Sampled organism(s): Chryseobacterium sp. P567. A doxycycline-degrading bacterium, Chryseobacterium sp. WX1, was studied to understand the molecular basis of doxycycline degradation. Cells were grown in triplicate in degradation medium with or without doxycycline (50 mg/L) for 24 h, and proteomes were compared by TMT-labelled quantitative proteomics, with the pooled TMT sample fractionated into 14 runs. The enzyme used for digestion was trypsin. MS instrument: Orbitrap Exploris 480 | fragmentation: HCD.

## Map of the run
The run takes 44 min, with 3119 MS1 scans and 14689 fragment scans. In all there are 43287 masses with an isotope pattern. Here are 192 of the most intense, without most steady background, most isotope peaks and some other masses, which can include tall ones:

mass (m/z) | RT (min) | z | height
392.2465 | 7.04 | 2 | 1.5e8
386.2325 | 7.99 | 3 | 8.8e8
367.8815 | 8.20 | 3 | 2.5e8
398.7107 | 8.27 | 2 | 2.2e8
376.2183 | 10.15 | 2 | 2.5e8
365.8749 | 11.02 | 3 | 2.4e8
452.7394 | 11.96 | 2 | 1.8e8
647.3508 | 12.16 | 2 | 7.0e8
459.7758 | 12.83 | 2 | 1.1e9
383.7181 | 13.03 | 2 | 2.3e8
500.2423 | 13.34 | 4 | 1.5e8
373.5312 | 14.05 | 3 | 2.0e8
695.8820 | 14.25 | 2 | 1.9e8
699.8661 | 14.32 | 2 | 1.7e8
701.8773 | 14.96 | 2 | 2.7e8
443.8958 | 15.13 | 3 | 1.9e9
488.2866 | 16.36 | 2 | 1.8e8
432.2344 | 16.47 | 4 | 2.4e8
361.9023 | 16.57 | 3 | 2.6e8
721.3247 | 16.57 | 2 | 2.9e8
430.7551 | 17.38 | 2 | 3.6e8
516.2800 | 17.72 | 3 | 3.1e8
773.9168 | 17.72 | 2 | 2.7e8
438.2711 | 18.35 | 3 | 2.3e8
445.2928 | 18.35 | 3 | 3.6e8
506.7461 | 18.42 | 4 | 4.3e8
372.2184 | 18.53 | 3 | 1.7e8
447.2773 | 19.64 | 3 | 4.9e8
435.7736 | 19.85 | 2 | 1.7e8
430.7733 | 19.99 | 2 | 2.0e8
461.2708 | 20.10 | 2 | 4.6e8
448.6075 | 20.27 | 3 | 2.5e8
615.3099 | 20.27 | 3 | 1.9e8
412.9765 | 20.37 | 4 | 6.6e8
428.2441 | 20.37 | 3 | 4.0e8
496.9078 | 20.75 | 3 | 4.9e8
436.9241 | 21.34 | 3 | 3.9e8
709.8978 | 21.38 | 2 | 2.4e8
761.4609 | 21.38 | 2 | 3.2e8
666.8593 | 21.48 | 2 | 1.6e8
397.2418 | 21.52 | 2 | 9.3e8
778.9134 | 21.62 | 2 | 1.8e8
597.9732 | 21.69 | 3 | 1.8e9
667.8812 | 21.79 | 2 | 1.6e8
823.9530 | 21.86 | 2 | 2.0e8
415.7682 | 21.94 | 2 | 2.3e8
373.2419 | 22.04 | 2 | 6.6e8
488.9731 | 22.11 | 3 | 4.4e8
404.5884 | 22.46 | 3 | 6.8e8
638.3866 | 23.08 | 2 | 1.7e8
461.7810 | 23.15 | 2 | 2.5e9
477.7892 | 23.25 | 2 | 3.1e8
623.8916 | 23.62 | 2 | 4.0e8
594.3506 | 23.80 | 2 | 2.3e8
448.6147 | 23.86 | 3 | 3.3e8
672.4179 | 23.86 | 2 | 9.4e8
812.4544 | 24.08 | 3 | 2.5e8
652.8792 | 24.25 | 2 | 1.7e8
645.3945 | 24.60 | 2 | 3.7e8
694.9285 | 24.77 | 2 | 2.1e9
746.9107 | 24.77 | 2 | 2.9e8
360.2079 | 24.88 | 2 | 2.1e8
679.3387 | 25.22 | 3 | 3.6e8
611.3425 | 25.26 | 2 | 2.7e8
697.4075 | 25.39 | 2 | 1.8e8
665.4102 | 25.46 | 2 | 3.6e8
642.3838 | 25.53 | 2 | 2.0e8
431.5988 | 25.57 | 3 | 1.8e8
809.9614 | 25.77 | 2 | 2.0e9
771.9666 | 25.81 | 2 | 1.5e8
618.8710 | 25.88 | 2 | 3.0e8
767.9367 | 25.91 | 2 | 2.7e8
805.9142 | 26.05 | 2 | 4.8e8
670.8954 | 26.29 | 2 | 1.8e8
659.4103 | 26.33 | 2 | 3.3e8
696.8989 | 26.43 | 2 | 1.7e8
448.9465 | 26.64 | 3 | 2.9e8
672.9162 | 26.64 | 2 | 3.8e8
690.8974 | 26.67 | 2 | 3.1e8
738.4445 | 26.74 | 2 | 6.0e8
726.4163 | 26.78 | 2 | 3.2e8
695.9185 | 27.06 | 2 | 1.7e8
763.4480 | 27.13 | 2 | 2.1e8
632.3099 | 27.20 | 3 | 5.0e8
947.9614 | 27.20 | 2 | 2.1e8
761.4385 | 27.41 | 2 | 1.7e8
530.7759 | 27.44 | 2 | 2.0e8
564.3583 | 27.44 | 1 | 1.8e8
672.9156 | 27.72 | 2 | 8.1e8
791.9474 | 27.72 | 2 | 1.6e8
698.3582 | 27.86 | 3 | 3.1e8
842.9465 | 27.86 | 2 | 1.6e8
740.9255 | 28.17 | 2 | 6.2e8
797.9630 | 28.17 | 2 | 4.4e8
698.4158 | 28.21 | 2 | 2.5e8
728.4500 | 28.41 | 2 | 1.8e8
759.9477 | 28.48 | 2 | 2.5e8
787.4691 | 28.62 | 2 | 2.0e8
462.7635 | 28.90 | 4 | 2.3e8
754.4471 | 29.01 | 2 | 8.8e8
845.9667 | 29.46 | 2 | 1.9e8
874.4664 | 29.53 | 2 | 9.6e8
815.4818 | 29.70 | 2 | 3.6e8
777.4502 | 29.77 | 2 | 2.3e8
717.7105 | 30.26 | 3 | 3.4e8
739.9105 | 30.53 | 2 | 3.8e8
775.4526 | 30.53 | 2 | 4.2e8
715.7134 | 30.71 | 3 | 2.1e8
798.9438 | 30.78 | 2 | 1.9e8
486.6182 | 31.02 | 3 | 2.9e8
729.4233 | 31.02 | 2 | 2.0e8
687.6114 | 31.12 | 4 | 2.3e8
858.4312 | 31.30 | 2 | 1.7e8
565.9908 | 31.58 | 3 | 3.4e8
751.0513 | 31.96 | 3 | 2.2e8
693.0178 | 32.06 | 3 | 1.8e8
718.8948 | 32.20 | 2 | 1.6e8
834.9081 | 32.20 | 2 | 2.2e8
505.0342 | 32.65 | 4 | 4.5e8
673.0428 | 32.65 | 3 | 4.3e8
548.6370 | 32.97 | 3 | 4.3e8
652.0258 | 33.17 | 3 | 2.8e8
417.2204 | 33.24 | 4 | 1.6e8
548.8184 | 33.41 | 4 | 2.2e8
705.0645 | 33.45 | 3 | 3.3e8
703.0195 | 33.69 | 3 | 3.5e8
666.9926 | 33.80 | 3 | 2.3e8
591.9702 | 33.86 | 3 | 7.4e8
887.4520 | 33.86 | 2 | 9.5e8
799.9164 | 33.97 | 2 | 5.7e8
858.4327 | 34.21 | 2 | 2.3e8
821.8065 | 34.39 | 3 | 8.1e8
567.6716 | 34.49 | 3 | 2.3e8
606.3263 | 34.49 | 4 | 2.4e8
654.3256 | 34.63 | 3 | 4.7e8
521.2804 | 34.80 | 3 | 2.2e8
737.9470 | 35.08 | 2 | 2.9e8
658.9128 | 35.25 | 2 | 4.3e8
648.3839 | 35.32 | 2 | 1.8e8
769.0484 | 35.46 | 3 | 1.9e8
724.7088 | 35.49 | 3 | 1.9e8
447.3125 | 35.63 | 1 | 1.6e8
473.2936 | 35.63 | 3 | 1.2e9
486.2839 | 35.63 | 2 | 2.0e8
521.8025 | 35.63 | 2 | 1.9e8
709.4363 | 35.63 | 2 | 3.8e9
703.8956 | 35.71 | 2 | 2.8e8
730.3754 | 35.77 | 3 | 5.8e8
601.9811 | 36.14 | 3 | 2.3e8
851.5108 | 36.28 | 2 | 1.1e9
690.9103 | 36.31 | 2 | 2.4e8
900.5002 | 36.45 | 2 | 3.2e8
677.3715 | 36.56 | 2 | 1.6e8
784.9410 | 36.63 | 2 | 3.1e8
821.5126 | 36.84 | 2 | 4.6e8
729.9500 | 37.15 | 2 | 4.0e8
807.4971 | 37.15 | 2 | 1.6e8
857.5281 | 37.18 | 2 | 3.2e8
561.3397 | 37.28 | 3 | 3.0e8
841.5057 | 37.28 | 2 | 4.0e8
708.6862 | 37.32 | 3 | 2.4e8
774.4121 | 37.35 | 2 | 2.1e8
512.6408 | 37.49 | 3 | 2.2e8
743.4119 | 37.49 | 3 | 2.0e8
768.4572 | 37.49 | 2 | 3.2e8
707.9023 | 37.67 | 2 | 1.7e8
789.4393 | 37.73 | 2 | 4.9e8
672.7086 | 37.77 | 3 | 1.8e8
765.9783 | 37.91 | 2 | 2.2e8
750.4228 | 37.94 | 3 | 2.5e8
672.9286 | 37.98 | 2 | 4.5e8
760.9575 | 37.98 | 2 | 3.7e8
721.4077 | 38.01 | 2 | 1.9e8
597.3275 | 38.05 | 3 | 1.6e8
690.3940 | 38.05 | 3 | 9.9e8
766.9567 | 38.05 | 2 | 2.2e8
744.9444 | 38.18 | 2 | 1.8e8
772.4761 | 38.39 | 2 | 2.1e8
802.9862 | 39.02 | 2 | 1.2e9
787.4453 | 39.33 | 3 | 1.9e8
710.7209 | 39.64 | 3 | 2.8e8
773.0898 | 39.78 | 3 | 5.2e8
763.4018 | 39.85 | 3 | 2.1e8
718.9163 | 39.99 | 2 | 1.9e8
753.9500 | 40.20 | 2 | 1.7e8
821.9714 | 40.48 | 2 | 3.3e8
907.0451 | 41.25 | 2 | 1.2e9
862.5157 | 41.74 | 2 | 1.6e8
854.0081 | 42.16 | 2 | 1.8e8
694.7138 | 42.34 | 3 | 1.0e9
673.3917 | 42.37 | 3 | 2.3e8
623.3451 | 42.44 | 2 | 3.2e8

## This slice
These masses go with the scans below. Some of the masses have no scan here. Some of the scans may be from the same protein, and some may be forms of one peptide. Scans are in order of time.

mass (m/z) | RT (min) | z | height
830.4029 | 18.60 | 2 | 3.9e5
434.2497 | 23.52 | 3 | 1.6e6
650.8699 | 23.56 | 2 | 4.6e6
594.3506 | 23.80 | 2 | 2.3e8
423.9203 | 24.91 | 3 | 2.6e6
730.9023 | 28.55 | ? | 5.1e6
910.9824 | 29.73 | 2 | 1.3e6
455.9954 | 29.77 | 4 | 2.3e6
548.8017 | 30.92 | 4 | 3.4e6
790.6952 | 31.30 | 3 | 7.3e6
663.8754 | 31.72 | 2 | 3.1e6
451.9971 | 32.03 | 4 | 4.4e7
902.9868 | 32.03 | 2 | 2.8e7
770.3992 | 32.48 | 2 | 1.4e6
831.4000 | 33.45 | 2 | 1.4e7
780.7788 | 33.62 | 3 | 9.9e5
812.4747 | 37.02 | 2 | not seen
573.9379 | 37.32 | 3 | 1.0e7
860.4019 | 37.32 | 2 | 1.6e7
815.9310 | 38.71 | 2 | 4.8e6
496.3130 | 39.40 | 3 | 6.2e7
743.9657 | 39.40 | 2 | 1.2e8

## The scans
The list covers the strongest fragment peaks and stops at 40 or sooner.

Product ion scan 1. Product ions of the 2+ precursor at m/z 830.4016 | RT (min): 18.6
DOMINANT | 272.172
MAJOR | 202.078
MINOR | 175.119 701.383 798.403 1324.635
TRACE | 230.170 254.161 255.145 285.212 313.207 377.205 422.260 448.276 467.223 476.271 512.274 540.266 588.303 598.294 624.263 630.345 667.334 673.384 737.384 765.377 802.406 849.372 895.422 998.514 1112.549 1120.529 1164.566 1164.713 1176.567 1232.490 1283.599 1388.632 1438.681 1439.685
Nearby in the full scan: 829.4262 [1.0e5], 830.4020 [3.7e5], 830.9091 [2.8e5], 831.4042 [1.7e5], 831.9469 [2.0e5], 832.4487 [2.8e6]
Peak annotations: 175.119 [y1], 230.170 [tag ion], 254.161 [y2-H2O], 255.145 [y2-NH3], 272.172 [y2], 377.205 [b1], 467.223 [y4-NH3], 476.271 [b2-CH4SO], 512.274 [a2], 540.266 [b2], 598.294 [y5], 624.263 [int PAQ[+0.9840]NPD], 630.345 [b4-CH4SO], 701.383 [b5-CH4SO], 737.384 [a5], 765.377 [b5], 798.403 [precursor-CH4SO++], 895.422 [y8], 998.514 [b8-CH4SO], 1112.549 [b9-CH4SO], 1120.529 [y11], 1176.567 [b9], 1283.599 [y12], 1324.635 [b11-CH4SO], 1388.632 [b11]
ID: [+229.1629]-M[+15.9949]YPGAPAQ[+0.9840]NPDPR, highly likely, 90%; else [+229.1629]-M[+15.9949]YPGAPAQN[+0.9840]PDPR, less likely, 5%
The site of the modification is ambiguous.
Source protein: DUF3341 domain-containing protein (AOB46_08635, A0A0N0ZV45, Chryseobacterium indologenes)

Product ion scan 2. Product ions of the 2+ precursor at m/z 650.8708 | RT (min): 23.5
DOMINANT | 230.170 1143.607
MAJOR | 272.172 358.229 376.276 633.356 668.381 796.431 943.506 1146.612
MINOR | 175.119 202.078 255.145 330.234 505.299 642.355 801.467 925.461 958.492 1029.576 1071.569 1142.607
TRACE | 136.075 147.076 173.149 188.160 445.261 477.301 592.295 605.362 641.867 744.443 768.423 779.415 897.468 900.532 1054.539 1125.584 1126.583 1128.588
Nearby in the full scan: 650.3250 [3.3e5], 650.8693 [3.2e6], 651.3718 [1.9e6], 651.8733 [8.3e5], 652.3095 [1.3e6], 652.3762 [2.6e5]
Peak annotations: 175.119 [y1], 230.170 [tag ion], 255.145 [y2-NH3], 272.172 [y2], 641.867 [precursor-H2O++], 642.355 [precursor-NH3++], 744.443 [b6], 796.431 [y8-H2O], 801.467 [b7], 900.532 [b8], 958.492 [y10], 1029.576 [b9]
ID: [+229.1629]-LGSSVAGVEPR, highly likely, 90%
Source protein: Beta-ketoadipyl-CoA thiolase (pcaF, A0A411DSJ6, Chryseobacterium indologenes)

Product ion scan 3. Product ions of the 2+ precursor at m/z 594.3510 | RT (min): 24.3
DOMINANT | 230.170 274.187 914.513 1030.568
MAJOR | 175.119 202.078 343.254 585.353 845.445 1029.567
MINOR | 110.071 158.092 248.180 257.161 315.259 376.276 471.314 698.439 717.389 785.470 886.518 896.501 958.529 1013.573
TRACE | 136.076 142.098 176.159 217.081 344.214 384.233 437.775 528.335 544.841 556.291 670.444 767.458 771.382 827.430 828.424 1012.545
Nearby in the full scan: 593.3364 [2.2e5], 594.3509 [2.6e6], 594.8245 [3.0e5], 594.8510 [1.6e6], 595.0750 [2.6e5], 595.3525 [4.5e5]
Peak annotations: 158.092 [y1-NH3], 175.119 [y1], 217.081 [int SE], 230.170 [tag ion], 257.161 [y2-NH3], 274.187 [y2], 315.259 [a1], 343.254 [b1], 471.314 [b2], 528.335 [b3], 585.353 [b4], 670.444 [a5], 698.439 [b5], 717.389 [y7], 767.458 [b6-H2O], 785.470 [b6], 827.430 [y8-H2O], 828.424 [y8-NH3], 845.445 [y8], 886.518 [a7], 896.501 [b7-H2O], 914.513 [b7], 1013.573 [b8]
ID: [+229.1629]-LQGGLSEVR, almost certain, 99%
Source protein: Beta-ketoadipyl-CoA thiolase (pcaF, A0A411DSJ6, Chryseobacterium indologenes)

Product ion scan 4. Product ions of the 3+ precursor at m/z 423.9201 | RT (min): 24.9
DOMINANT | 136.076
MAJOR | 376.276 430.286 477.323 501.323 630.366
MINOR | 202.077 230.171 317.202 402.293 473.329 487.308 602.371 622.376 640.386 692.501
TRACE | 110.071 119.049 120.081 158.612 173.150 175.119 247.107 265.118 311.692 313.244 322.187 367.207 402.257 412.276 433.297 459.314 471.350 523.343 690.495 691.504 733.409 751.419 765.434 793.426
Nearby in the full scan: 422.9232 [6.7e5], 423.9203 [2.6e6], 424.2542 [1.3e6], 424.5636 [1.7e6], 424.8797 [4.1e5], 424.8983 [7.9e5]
Peak annotations: 136.076 [immonium Y], 230.171 [tag ion], 247.107 [int YT-H2O], 265.118 [int YT], 311.692 [y3-H2O++], 317.202 [b1], 376.276 [y1], 402.293 [a2], 412.276 [b2-H2O], 430.286 [b2], 459.314 [y2-H2O], 473.329 [a3], 477.323 [y2], 501.323 [b3], 602.371 [a4], 622.376 [y3-H2O], 630.366 [b4], 640.386 [y3], 751.419 [y4-H2O], 765.434 [a5], 793.426 [b5]
ID: [+229.1629]-SLAEYTK[+229.1629], almost certain, 99%
Source protein: Catalase (EU348_10760, A0A411DMR4, Chryseobacterium indologenes)

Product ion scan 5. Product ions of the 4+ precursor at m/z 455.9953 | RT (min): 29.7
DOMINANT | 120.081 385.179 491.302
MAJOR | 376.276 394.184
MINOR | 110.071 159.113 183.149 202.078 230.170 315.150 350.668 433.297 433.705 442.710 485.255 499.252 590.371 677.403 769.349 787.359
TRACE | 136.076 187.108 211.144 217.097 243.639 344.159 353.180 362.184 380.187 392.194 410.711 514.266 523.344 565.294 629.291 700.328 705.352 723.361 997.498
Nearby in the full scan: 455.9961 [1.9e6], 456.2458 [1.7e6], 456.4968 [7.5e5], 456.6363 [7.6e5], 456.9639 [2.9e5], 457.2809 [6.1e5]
Peak annotations: 110.071 [immonium H], 120.081 [immonium F], 159.113 [int SV-CO], 183.149 [int PL-CO], 187.108 [int SV], 211.144 [int PL], 230.170 [tag ion], 315.150 [b3++], 350.668 [b4++], 376.276 [y1], 385.179 [b5-H2O++], 394.184 [b5++], 433.705 [b6-H2O++], 442.710 [b6++], 491.302 [y2], 499.252 [b7++], 514.266 [b2], 565.294 [b3-CH4SO], 590.371 [y3], 629.291 [b3], 677.403 [y4], 700.328 [b4], 723.361 [b5-CH4SO], 769.349 [b5-H2O], 787.359 [b5], 997.498 [b7]
ID: [+229.1629]-M[+15.9949]HDASPLFSVDK[+229.1629], almost certain, 99%
Source protein: S9 family peptidase (EU348_11230, A0A411DMX8, Chryseobacterium indologenes)

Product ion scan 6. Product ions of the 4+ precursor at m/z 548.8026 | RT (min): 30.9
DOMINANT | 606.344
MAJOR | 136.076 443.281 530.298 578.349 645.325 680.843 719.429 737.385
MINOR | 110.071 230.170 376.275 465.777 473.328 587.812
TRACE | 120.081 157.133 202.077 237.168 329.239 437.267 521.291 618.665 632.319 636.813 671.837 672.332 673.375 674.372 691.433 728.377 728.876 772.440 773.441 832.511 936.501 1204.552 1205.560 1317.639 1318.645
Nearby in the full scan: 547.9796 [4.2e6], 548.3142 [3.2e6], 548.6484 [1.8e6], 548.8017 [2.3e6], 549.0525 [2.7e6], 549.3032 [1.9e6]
Peak annotations: 110.071 [immonium H], 120.081 [immonium F], 136.076 [immonium Y], 230.170 [tag ion], 329.239 [b1], 376.275 [y1], 437.267 [y5++], 443.281 [b2], 465.777 [y6++], 521.291 [y7-H2O++], 530.298 [y7++], 578.349 [a3], 587.812 [y8++], 606.344 [b3], 636.813 [y9-NH3++], 645.325 [y9++], 671.837 [y10-H2O++], 672.332 [y10-NH3++], 680.843 [y10++], 691.433 [a4], 719.429 [b4], 728.377 [y11-H2O++], 728.876 [y11-H2O++ 13C], 737.385 [y11++], 832.511 [b5]
ID: [+229.1629]-VNYILADDEGHGFRK[+229.1629], almost certain, 99%
Source protein: S9 family peptidase (EU348_11230, A0A411DMX8, Chryseobacterium indologenes)

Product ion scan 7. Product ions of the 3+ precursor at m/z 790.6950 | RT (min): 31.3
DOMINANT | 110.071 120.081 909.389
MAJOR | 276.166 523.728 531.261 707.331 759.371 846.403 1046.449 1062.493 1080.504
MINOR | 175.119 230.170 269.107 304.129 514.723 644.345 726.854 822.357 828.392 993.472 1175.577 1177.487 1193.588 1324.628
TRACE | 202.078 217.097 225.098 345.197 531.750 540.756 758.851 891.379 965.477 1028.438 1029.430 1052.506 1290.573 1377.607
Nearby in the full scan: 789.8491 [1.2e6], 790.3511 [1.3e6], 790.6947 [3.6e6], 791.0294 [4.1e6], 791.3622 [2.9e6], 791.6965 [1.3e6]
Peak annotations: 110.071 [immonium H], 120.081 [immonium F], 175.119 [y1], 225.098 [int HS], 230.170 [tag ion], 269.107 [int MH], 276.166 [y2], 345.197 [b1], 514.723 [y9-H2O++], 523.728 [y9++], 531.261 [b3], 644.345 [b4], 707.331 [y6], 759.371 [b5], 822.357 [y7], 828.392 [b6-H2O], 846.403 [b6], 891.379 [y8-H2O], 909.389 [y8], 965.477 [a7], 993.472 [b7], 1028.438 [y9-H2O], 1029.430 [y9-NH3], 1046.449 [y9], 1052.506 [a8], 1062.493 [b8-H2O], 1080.504 [b8], 1175.577 [b9-H2O], 1177.487 [y10], 1193.588 [b9], 1290.573 [y11], 1324.628 [b10], 1377.607 [y12]
ID: [+229.1629]-DADLDSFSLMHSDSNTETR, almost certain, 99%
Source protein: Outer membrane protein beta-barrel domain-containing protein (EU348_04820, A0A411DJK1, Chryseobacterium indologenes)

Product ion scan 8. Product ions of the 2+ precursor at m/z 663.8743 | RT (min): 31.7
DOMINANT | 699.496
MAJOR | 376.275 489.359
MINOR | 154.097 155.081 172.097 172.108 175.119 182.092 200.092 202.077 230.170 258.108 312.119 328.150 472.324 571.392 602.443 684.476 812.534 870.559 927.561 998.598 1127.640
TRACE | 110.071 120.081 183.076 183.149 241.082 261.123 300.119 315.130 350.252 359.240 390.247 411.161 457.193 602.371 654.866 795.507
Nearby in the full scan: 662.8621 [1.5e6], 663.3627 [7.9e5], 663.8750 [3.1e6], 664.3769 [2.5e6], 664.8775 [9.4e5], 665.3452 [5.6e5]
Peak annotations: 172.108 [a2], 175.119 [y1], 182.092 [b2-H2O], 183.076 [b2-NH3], 312.119 [b3-NH3], 315.130 [int ADQ], 359.240 [y3], 472.324 [y4], 571.392 [y5], 654.866 [precursor-H2O++], 684.476 [y6], 795.507 [y7-NH3], 812.534 [y7], 927.561 [y8], 998.598 [y9], 1127.640 [y10]
ID: QAEADQIVIALR, almost certain, 99%
Source protein: S9 family peptidase (EU348_11230, A0A411DMX8, Chryseobacterium indologenes)

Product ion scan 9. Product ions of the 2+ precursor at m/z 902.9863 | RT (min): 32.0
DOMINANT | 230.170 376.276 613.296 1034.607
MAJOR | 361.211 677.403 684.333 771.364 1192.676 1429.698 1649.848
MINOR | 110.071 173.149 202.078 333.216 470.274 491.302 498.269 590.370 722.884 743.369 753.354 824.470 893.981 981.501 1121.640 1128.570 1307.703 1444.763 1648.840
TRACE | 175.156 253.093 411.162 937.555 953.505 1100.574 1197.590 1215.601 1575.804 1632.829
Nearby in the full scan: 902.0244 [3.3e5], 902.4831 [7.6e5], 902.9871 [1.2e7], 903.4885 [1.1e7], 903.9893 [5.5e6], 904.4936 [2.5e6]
Compared with scan 5, the neutral mass is about 15.99 Da lighter. Shared peaks include that scan's y1, y2, y3 and y4. Shifted by that mass: scan 5's b2 to 498.269, b3 to 613.296, b4 to 684.333, b5 to 771.364, b7 to 981.501.
Peak annotations: 110.071 [immonium H], 230.170 [tag ion], 253.093 [int HD], 333.216 [a1], 361.211 [b1], 376.276 [y1], 411.162 [int HDAS], 470.274 [a2], 491.302 [y2], 498.269 [b2], 590.370 [y3], 613.296 [b3], 677.403 [y4], 684.333 [b4], 722.884 [y11++], 743.369 [a5], 753.354 [b5-H2O], 771.364 [b5], 824.470 [y5], 893.981 [precursor-H2O++], 937.555 [y6], 953.505 [a7], 981.501 [b7], 1034.607 [y7], 1100.574 [a8], 1121.640 [y8], 1128.570 [b8], 1192.676 [y9], 1197.590 [b9-H2O], 1215.601 [b9], 1307.703 [y10], 1429.698 [b11], 1444.763 [y11]
ID: [+229.1629]-MHDASPLFSVDK[+229.1629], almost certain, 99%
Source protein: S9 family peptidase (EU348_11230, A0A411DMX8, Chryseobacterium indologenes)

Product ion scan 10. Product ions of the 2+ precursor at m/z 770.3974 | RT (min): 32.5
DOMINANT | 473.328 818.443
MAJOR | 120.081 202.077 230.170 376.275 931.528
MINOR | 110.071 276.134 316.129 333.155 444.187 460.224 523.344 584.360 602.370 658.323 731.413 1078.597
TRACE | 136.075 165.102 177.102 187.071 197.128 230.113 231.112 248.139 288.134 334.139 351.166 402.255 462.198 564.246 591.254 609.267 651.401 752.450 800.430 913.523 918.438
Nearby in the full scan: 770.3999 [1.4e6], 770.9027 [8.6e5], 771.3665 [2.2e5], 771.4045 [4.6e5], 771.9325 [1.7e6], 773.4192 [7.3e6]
Peak annotations: 120.081 [immonium F], 187.071 [b2], 230.170 [tag ion], 248.139 [int FQ-CO], 276.134 [int FQ], 316.129 [b3-H2O], 333.155 [int GFQ], 334.139 [b3], 376.275 [y1], 444.187 [b4-H2O], 462.198 [b4], 473.328 [y2], 584.360 [y3-H2O], 591.254 [b5-H2O], 602.370 [y3], 609.267 [b5], 731.413 [y4], 800.430 [y5-H2O], 818.443 [y5], 913.523 [y6-H2O], 931.528 [y6], 1078.597 [y7]
ID: EGFQFISEEPK[+229.1629], almost certain, 99%
Source protein: Methylmalonyl-CoA epimerase (mce, A0A1Z3W842, Chryseobacterium indologenes)

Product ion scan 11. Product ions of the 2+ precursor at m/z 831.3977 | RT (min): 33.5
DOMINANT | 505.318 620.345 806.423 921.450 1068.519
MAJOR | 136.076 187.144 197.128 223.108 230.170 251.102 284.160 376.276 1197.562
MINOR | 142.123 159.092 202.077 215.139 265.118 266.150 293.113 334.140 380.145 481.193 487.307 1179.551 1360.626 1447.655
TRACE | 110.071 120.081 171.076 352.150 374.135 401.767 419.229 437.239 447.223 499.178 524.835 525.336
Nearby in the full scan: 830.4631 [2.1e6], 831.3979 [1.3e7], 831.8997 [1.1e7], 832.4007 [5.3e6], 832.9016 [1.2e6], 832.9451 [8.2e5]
Peak annotations: 120.081 [immonium F], 136.076 [immonium Y], 159.092 [immonium W], 187.144 [a2], 197.128 [b2-H2O], 215.139 [b2], 223.108 [int SY-CO], 230.170 [tag ion], 251.102 [int SY], 265.118 [int YE-CO], 284.160 [b3-H2O], 293.113 [int YE], 334.140 [int TSY-H2O], 352.150 [int TSY], 376.276 [y1], 380.145 [int SYE], 447.223 [b4-H2O], 481.193 [int TSYE], 487.307 [y2-H2O], 505.318 [y2], 620.345 [y3], 806.423 [y4], 921.450 [y5], 1068.519 [y6], 1179.551 [y7-H2O], 1197.562 [y7], 1360.626 [y8], 1447.655 [y9]
ID: ITSYEFDWDEK[+229.1629], almost certain, 99%
Source protein: S9 family peptidase (EU348_11230, A0A411DMX8, Chryseobacterium indologenes)

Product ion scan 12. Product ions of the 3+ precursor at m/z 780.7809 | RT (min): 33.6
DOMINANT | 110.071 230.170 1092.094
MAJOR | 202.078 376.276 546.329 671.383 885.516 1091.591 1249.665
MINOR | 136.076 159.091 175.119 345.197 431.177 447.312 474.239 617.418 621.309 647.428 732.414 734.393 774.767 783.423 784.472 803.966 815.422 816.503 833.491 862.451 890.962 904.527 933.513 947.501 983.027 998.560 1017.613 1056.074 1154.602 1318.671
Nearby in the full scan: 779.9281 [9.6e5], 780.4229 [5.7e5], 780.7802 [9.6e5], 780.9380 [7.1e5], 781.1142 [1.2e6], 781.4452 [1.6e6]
Peak annotations: 230.170 [tag ion], 345.197 [b1], 376.276 [y1], 447.312 [y2], 474.239 [b2], 546.329 [b5++], 617.418 [y4], 621.309 [b3], 732.414 [b9++], 734.393 [b4], 774.767 [precursor-H2O+++], 803.966 [y11++], 862.451 [b11++], 890.962 [b12++], 947.501 [b13++], 983.027 [b14++], 998.560 [y14++], 1249.665 [y10]
ID: [+229.1629]-DEFIK[+229.1629]PTSSMEGLAK[+229.1629], highly likely, 90%
Source protein: Beta-ketoadipyl-CoA thiolase (pcaF, A0A411DSJ6, Chryseobacterium indologenes)

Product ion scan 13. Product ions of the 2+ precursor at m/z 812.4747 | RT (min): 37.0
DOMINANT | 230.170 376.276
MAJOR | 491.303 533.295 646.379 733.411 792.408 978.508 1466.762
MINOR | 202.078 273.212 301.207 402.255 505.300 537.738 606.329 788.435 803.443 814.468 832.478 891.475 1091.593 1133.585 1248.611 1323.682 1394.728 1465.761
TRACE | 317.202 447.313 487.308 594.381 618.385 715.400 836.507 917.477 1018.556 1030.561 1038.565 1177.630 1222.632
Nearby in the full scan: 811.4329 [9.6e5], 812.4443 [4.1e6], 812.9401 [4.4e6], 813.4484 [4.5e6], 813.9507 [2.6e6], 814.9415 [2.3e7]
Peak annotations: 230.170 [tag ion], 317.202 [b1], 376.276 [y1], 447.313 [y2], 487.308 [b3], 594.381 [y3], 788.435 [b6], 836.507 [y5], 917.477 [b7], 1030.561 [b8], 1038.565 [y7], 1177.630 [b9]
ID: [+229.1629]-SLGVSDELFAK[+229.1629], almost certain, 99%
Source protein: a variant or close relative of Methylmalonyl-CoA epimerase (mce, A0A1Z3W842, Chryseobacterium indologenes)

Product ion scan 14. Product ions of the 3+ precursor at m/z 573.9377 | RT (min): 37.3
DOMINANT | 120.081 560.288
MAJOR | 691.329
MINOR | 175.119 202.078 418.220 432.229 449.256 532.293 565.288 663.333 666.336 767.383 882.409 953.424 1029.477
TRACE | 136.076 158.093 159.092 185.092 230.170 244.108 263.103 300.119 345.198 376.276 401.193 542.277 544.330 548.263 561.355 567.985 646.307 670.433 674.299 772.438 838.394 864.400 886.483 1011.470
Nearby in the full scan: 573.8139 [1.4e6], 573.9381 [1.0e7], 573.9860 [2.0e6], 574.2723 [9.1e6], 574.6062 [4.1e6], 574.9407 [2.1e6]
Peak annotations: 120.081 [immonium F], 158.093 [y1-NH3], 159.092 [immonium W], 175.119 [y1], 230.170 [tag ion], 244.108 [int GW], 263.103 [int FD], 345.198 [b1], 401.193 [y3-NH3], 418.220 [y3], 432.229 [b2], 532.293 [a3], 542.277 [b3-H2O], 548.263 [y4-NH3], 560.288 [b3], 565.288 [y4], 663.333 [a4], 666.336 [y5], 674.299 [b4-NH3], 691.329 [b4], 767.383 [y6], 838.394 [b5], 864.400 [y7-H2O], 882.409 [y7], 953.424 [b6], 1011.470 [y8-H2O], 1029.477 [y8]
ID: [+229.1629]-DSQMFDTTFGWR, almost certain, 99%
Source protein: Beta-ketoadipyl-CoA thiolase (pcaF, A0A411DSJ6, Chryseobacterium indologenes)

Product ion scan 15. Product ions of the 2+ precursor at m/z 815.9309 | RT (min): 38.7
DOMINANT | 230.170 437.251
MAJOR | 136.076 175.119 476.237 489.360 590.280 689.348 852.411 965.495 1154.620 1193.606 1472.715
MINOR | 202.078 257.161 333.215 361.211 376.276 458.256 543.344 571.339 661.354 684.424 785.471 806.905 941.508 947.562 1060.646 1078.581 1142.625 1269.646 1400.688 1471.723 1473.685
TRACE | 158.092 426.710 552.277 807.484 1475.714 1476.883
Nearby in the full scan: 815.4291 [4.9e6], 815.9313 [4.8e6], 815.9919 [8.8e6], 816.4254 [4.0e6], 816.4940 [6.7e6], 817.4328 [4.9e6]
Peak annotations: 136.076 [immonium Y], 158.092 [y1-NH3], 175.119 [y1], 230.170 [tag ion], 257.161 [y2-NH3], 333.215 [a1], 361.211 [b1], 437.251 [y3], 476.237 [b2], 552.277 [y4], 590.280 [b3], 661.354 [a4], 689.348 [b4], 852.411 [b5], 941.508 [y7], 965.495 [b6], 1078.581 [b7], 1154.620 [y9], 1193.606 [b8], 1269.646 [y10]
ID: [+229.1629]-MN[+0.9840]NVYIIDYVR isolated at M+1, highly likely, 90%
Source protein: Beta-ketoadipyl-CoA thiolase (pcaF, A0A411DSJ6, Chryseobacterium indologenes)

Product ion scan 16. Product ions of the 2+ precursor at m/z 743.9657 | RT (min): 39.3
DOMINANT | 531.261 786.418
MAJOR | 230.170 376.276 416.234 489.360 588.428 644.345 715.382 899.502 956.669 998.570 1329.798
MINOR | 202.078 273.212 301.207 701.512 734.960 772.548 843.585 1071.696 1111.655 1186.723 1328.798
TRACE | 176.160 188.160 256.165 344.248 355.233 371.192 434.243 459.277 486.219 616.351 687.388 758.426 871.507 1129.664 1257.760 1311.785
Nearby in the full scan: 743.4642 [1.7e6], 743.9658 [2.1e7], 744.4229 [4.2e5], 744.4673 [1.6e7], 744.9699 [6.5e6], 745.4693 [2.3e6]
Peak annotations: 230.170 [tag ion], 256.165 [int LAA], 273.212 [a1], 301.207 [b1], 355.233 [int AAIV], 371.192 [int DLAA], 376.276 [y1], 416.234 [b2], 489.360 [y2], 531.261 [b3], 588.428 [y3], 616.351 [a4], 644.345 [b4], 687.388 [a5], 701.512 [y4], 715.382 [b5], 734.960 [precursor-H2O++], 758.426 [a6], 772.548 [y5], 786.418 [b6], 843.585 [y6], 871.507 [a7], 899.502 [b7], 956.669 [y7], 998.570 [b8], 1071.696 [y8], 1111.655 [b9], 1186.723 [y9]
ID: [+229.1629]-ADDLAAIVIK[+229.1629], almost certain, 99%
Source protein: Beta-ketoadipyl-CoA thiolase (pcaF, A0A411DSJ6, Chryseobacterium indologenes)

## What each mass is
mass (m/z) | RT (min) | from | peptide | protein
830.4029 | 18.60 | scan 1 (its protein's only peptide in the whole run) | [+229.1629]-M[+15.9949]YPGAPAQ[+0.9840]NPDPR (site uncertain) | DUF3341 domain-containing protein (A0A0N0ZV45) (rests on one peptide)
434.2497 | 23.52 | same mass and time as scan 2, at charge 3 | [+229.1629]-LGSSVAGVEPR | pcaF
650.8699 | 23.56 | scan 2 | [+229.1629]-LGSSVAGVEPR | pcaF
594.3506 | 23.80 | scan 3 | [+229.1629]-LQGGLSEVR | pcaF
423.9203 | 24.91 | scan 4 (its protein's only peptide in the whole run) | [+229.1629]-SLAEYTK[+229.1629] | Catalase (A0A411DMR4) (rests on one peptide)
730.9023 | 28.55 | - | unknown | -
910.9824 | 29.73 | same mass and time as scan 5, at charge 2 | [+229.1629]-M[+15.9949]HDASPLFSVDK[+229.1629] | S9 family peptidase (A0A411DMX8)
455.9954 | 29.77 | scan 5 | [+229.1629]-M[+15.9949]HDASPLFSVDK[+229.1629] | S9 family peptidase (A0A411DMX8)
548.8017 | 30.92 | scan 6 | [+229.1629]-VNYILADDEGHGFRK[+229.1629] | S9 family peptidase (A0A411DMX8)
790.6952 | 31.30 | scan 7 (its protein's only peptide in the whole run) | [+229.1629]-DADLDSFSLMHSDSNTETR | Outer membrane protein beta-barrel domain-containing protein (A0A411DJK1) (rests on one peptide)
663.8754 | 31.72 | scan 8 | QAEADQIVIALR | S9 family peptidase (A0A411DMX8)
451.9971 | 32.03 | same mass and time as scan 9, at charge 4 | [+229.1629]-MHDASPLFSVDK[+229.1629] | S9 family peptidase (A0A411DMX8)
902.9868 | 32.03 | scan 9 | [+229.1629]-MHDASPLFSVDK[+229.1629] | S9 family peptidase (A0A411DMX8)
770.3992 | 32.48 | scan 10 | EGFQFISEEPK[+229.1629] | mce
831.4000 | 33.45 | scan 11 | ITSYEFDWDEK[+229.1629] | S9 family peptidase (A0A411DMX8)
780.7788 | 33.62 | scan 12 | [+229.1629]-DEFIK[+229.1629]PTSSMEGLAK[+229.1629] | pcaF
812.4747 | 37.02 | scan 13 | [+229.1629]-SLGVSDELFAK[+229.1629] | a variant or close relative of mce
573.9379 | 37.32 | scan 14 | [+229.1629]-DSQMFDTTFGWR | pcaF
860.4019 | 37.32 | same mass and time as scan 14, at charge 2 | [+229.1629]-DSQMFDTTFGWR | pcaF
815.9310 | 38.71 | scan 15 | [+229.1629]-MN[+0.9840]NVYIIDYVR isolated at M+1 | pcaF
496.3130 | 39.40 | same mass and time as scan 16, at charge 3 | [+229.1629]-ADDLAAIVIK[+229.1629] | pcaF
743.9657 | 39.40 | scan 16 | [+229.1629]-ADDLAAIVIK[+229.1629] | pcaF

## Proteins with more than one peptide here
- Scans 2, 3, 12, 14, 15 and 16: 6 peptides of Beta-ketoadipyl-CoA thiolase (pcaF, A0A411DSJ6, Chryseobacterium indologenes). These scans cover residues 1-11, 17-35, 137-148, 223-237 and 283-293 of its 401 residues.
- Scans 5, 6, 8, 9 and 11: 4 peptides of S9 family peptidase (EU348_11230, A0A411DMX8, Chryseobacterium indologenes). These scans cover residues 182-192, 557-568, 586-597 and 603-617 of its 677 residues.
- Scans 10 and 13: 2 peptides of Methylmalonyl-CoA epimerase (mce, A0A1Z3W842, Chryseobacterium indologenes) or of its close relatives.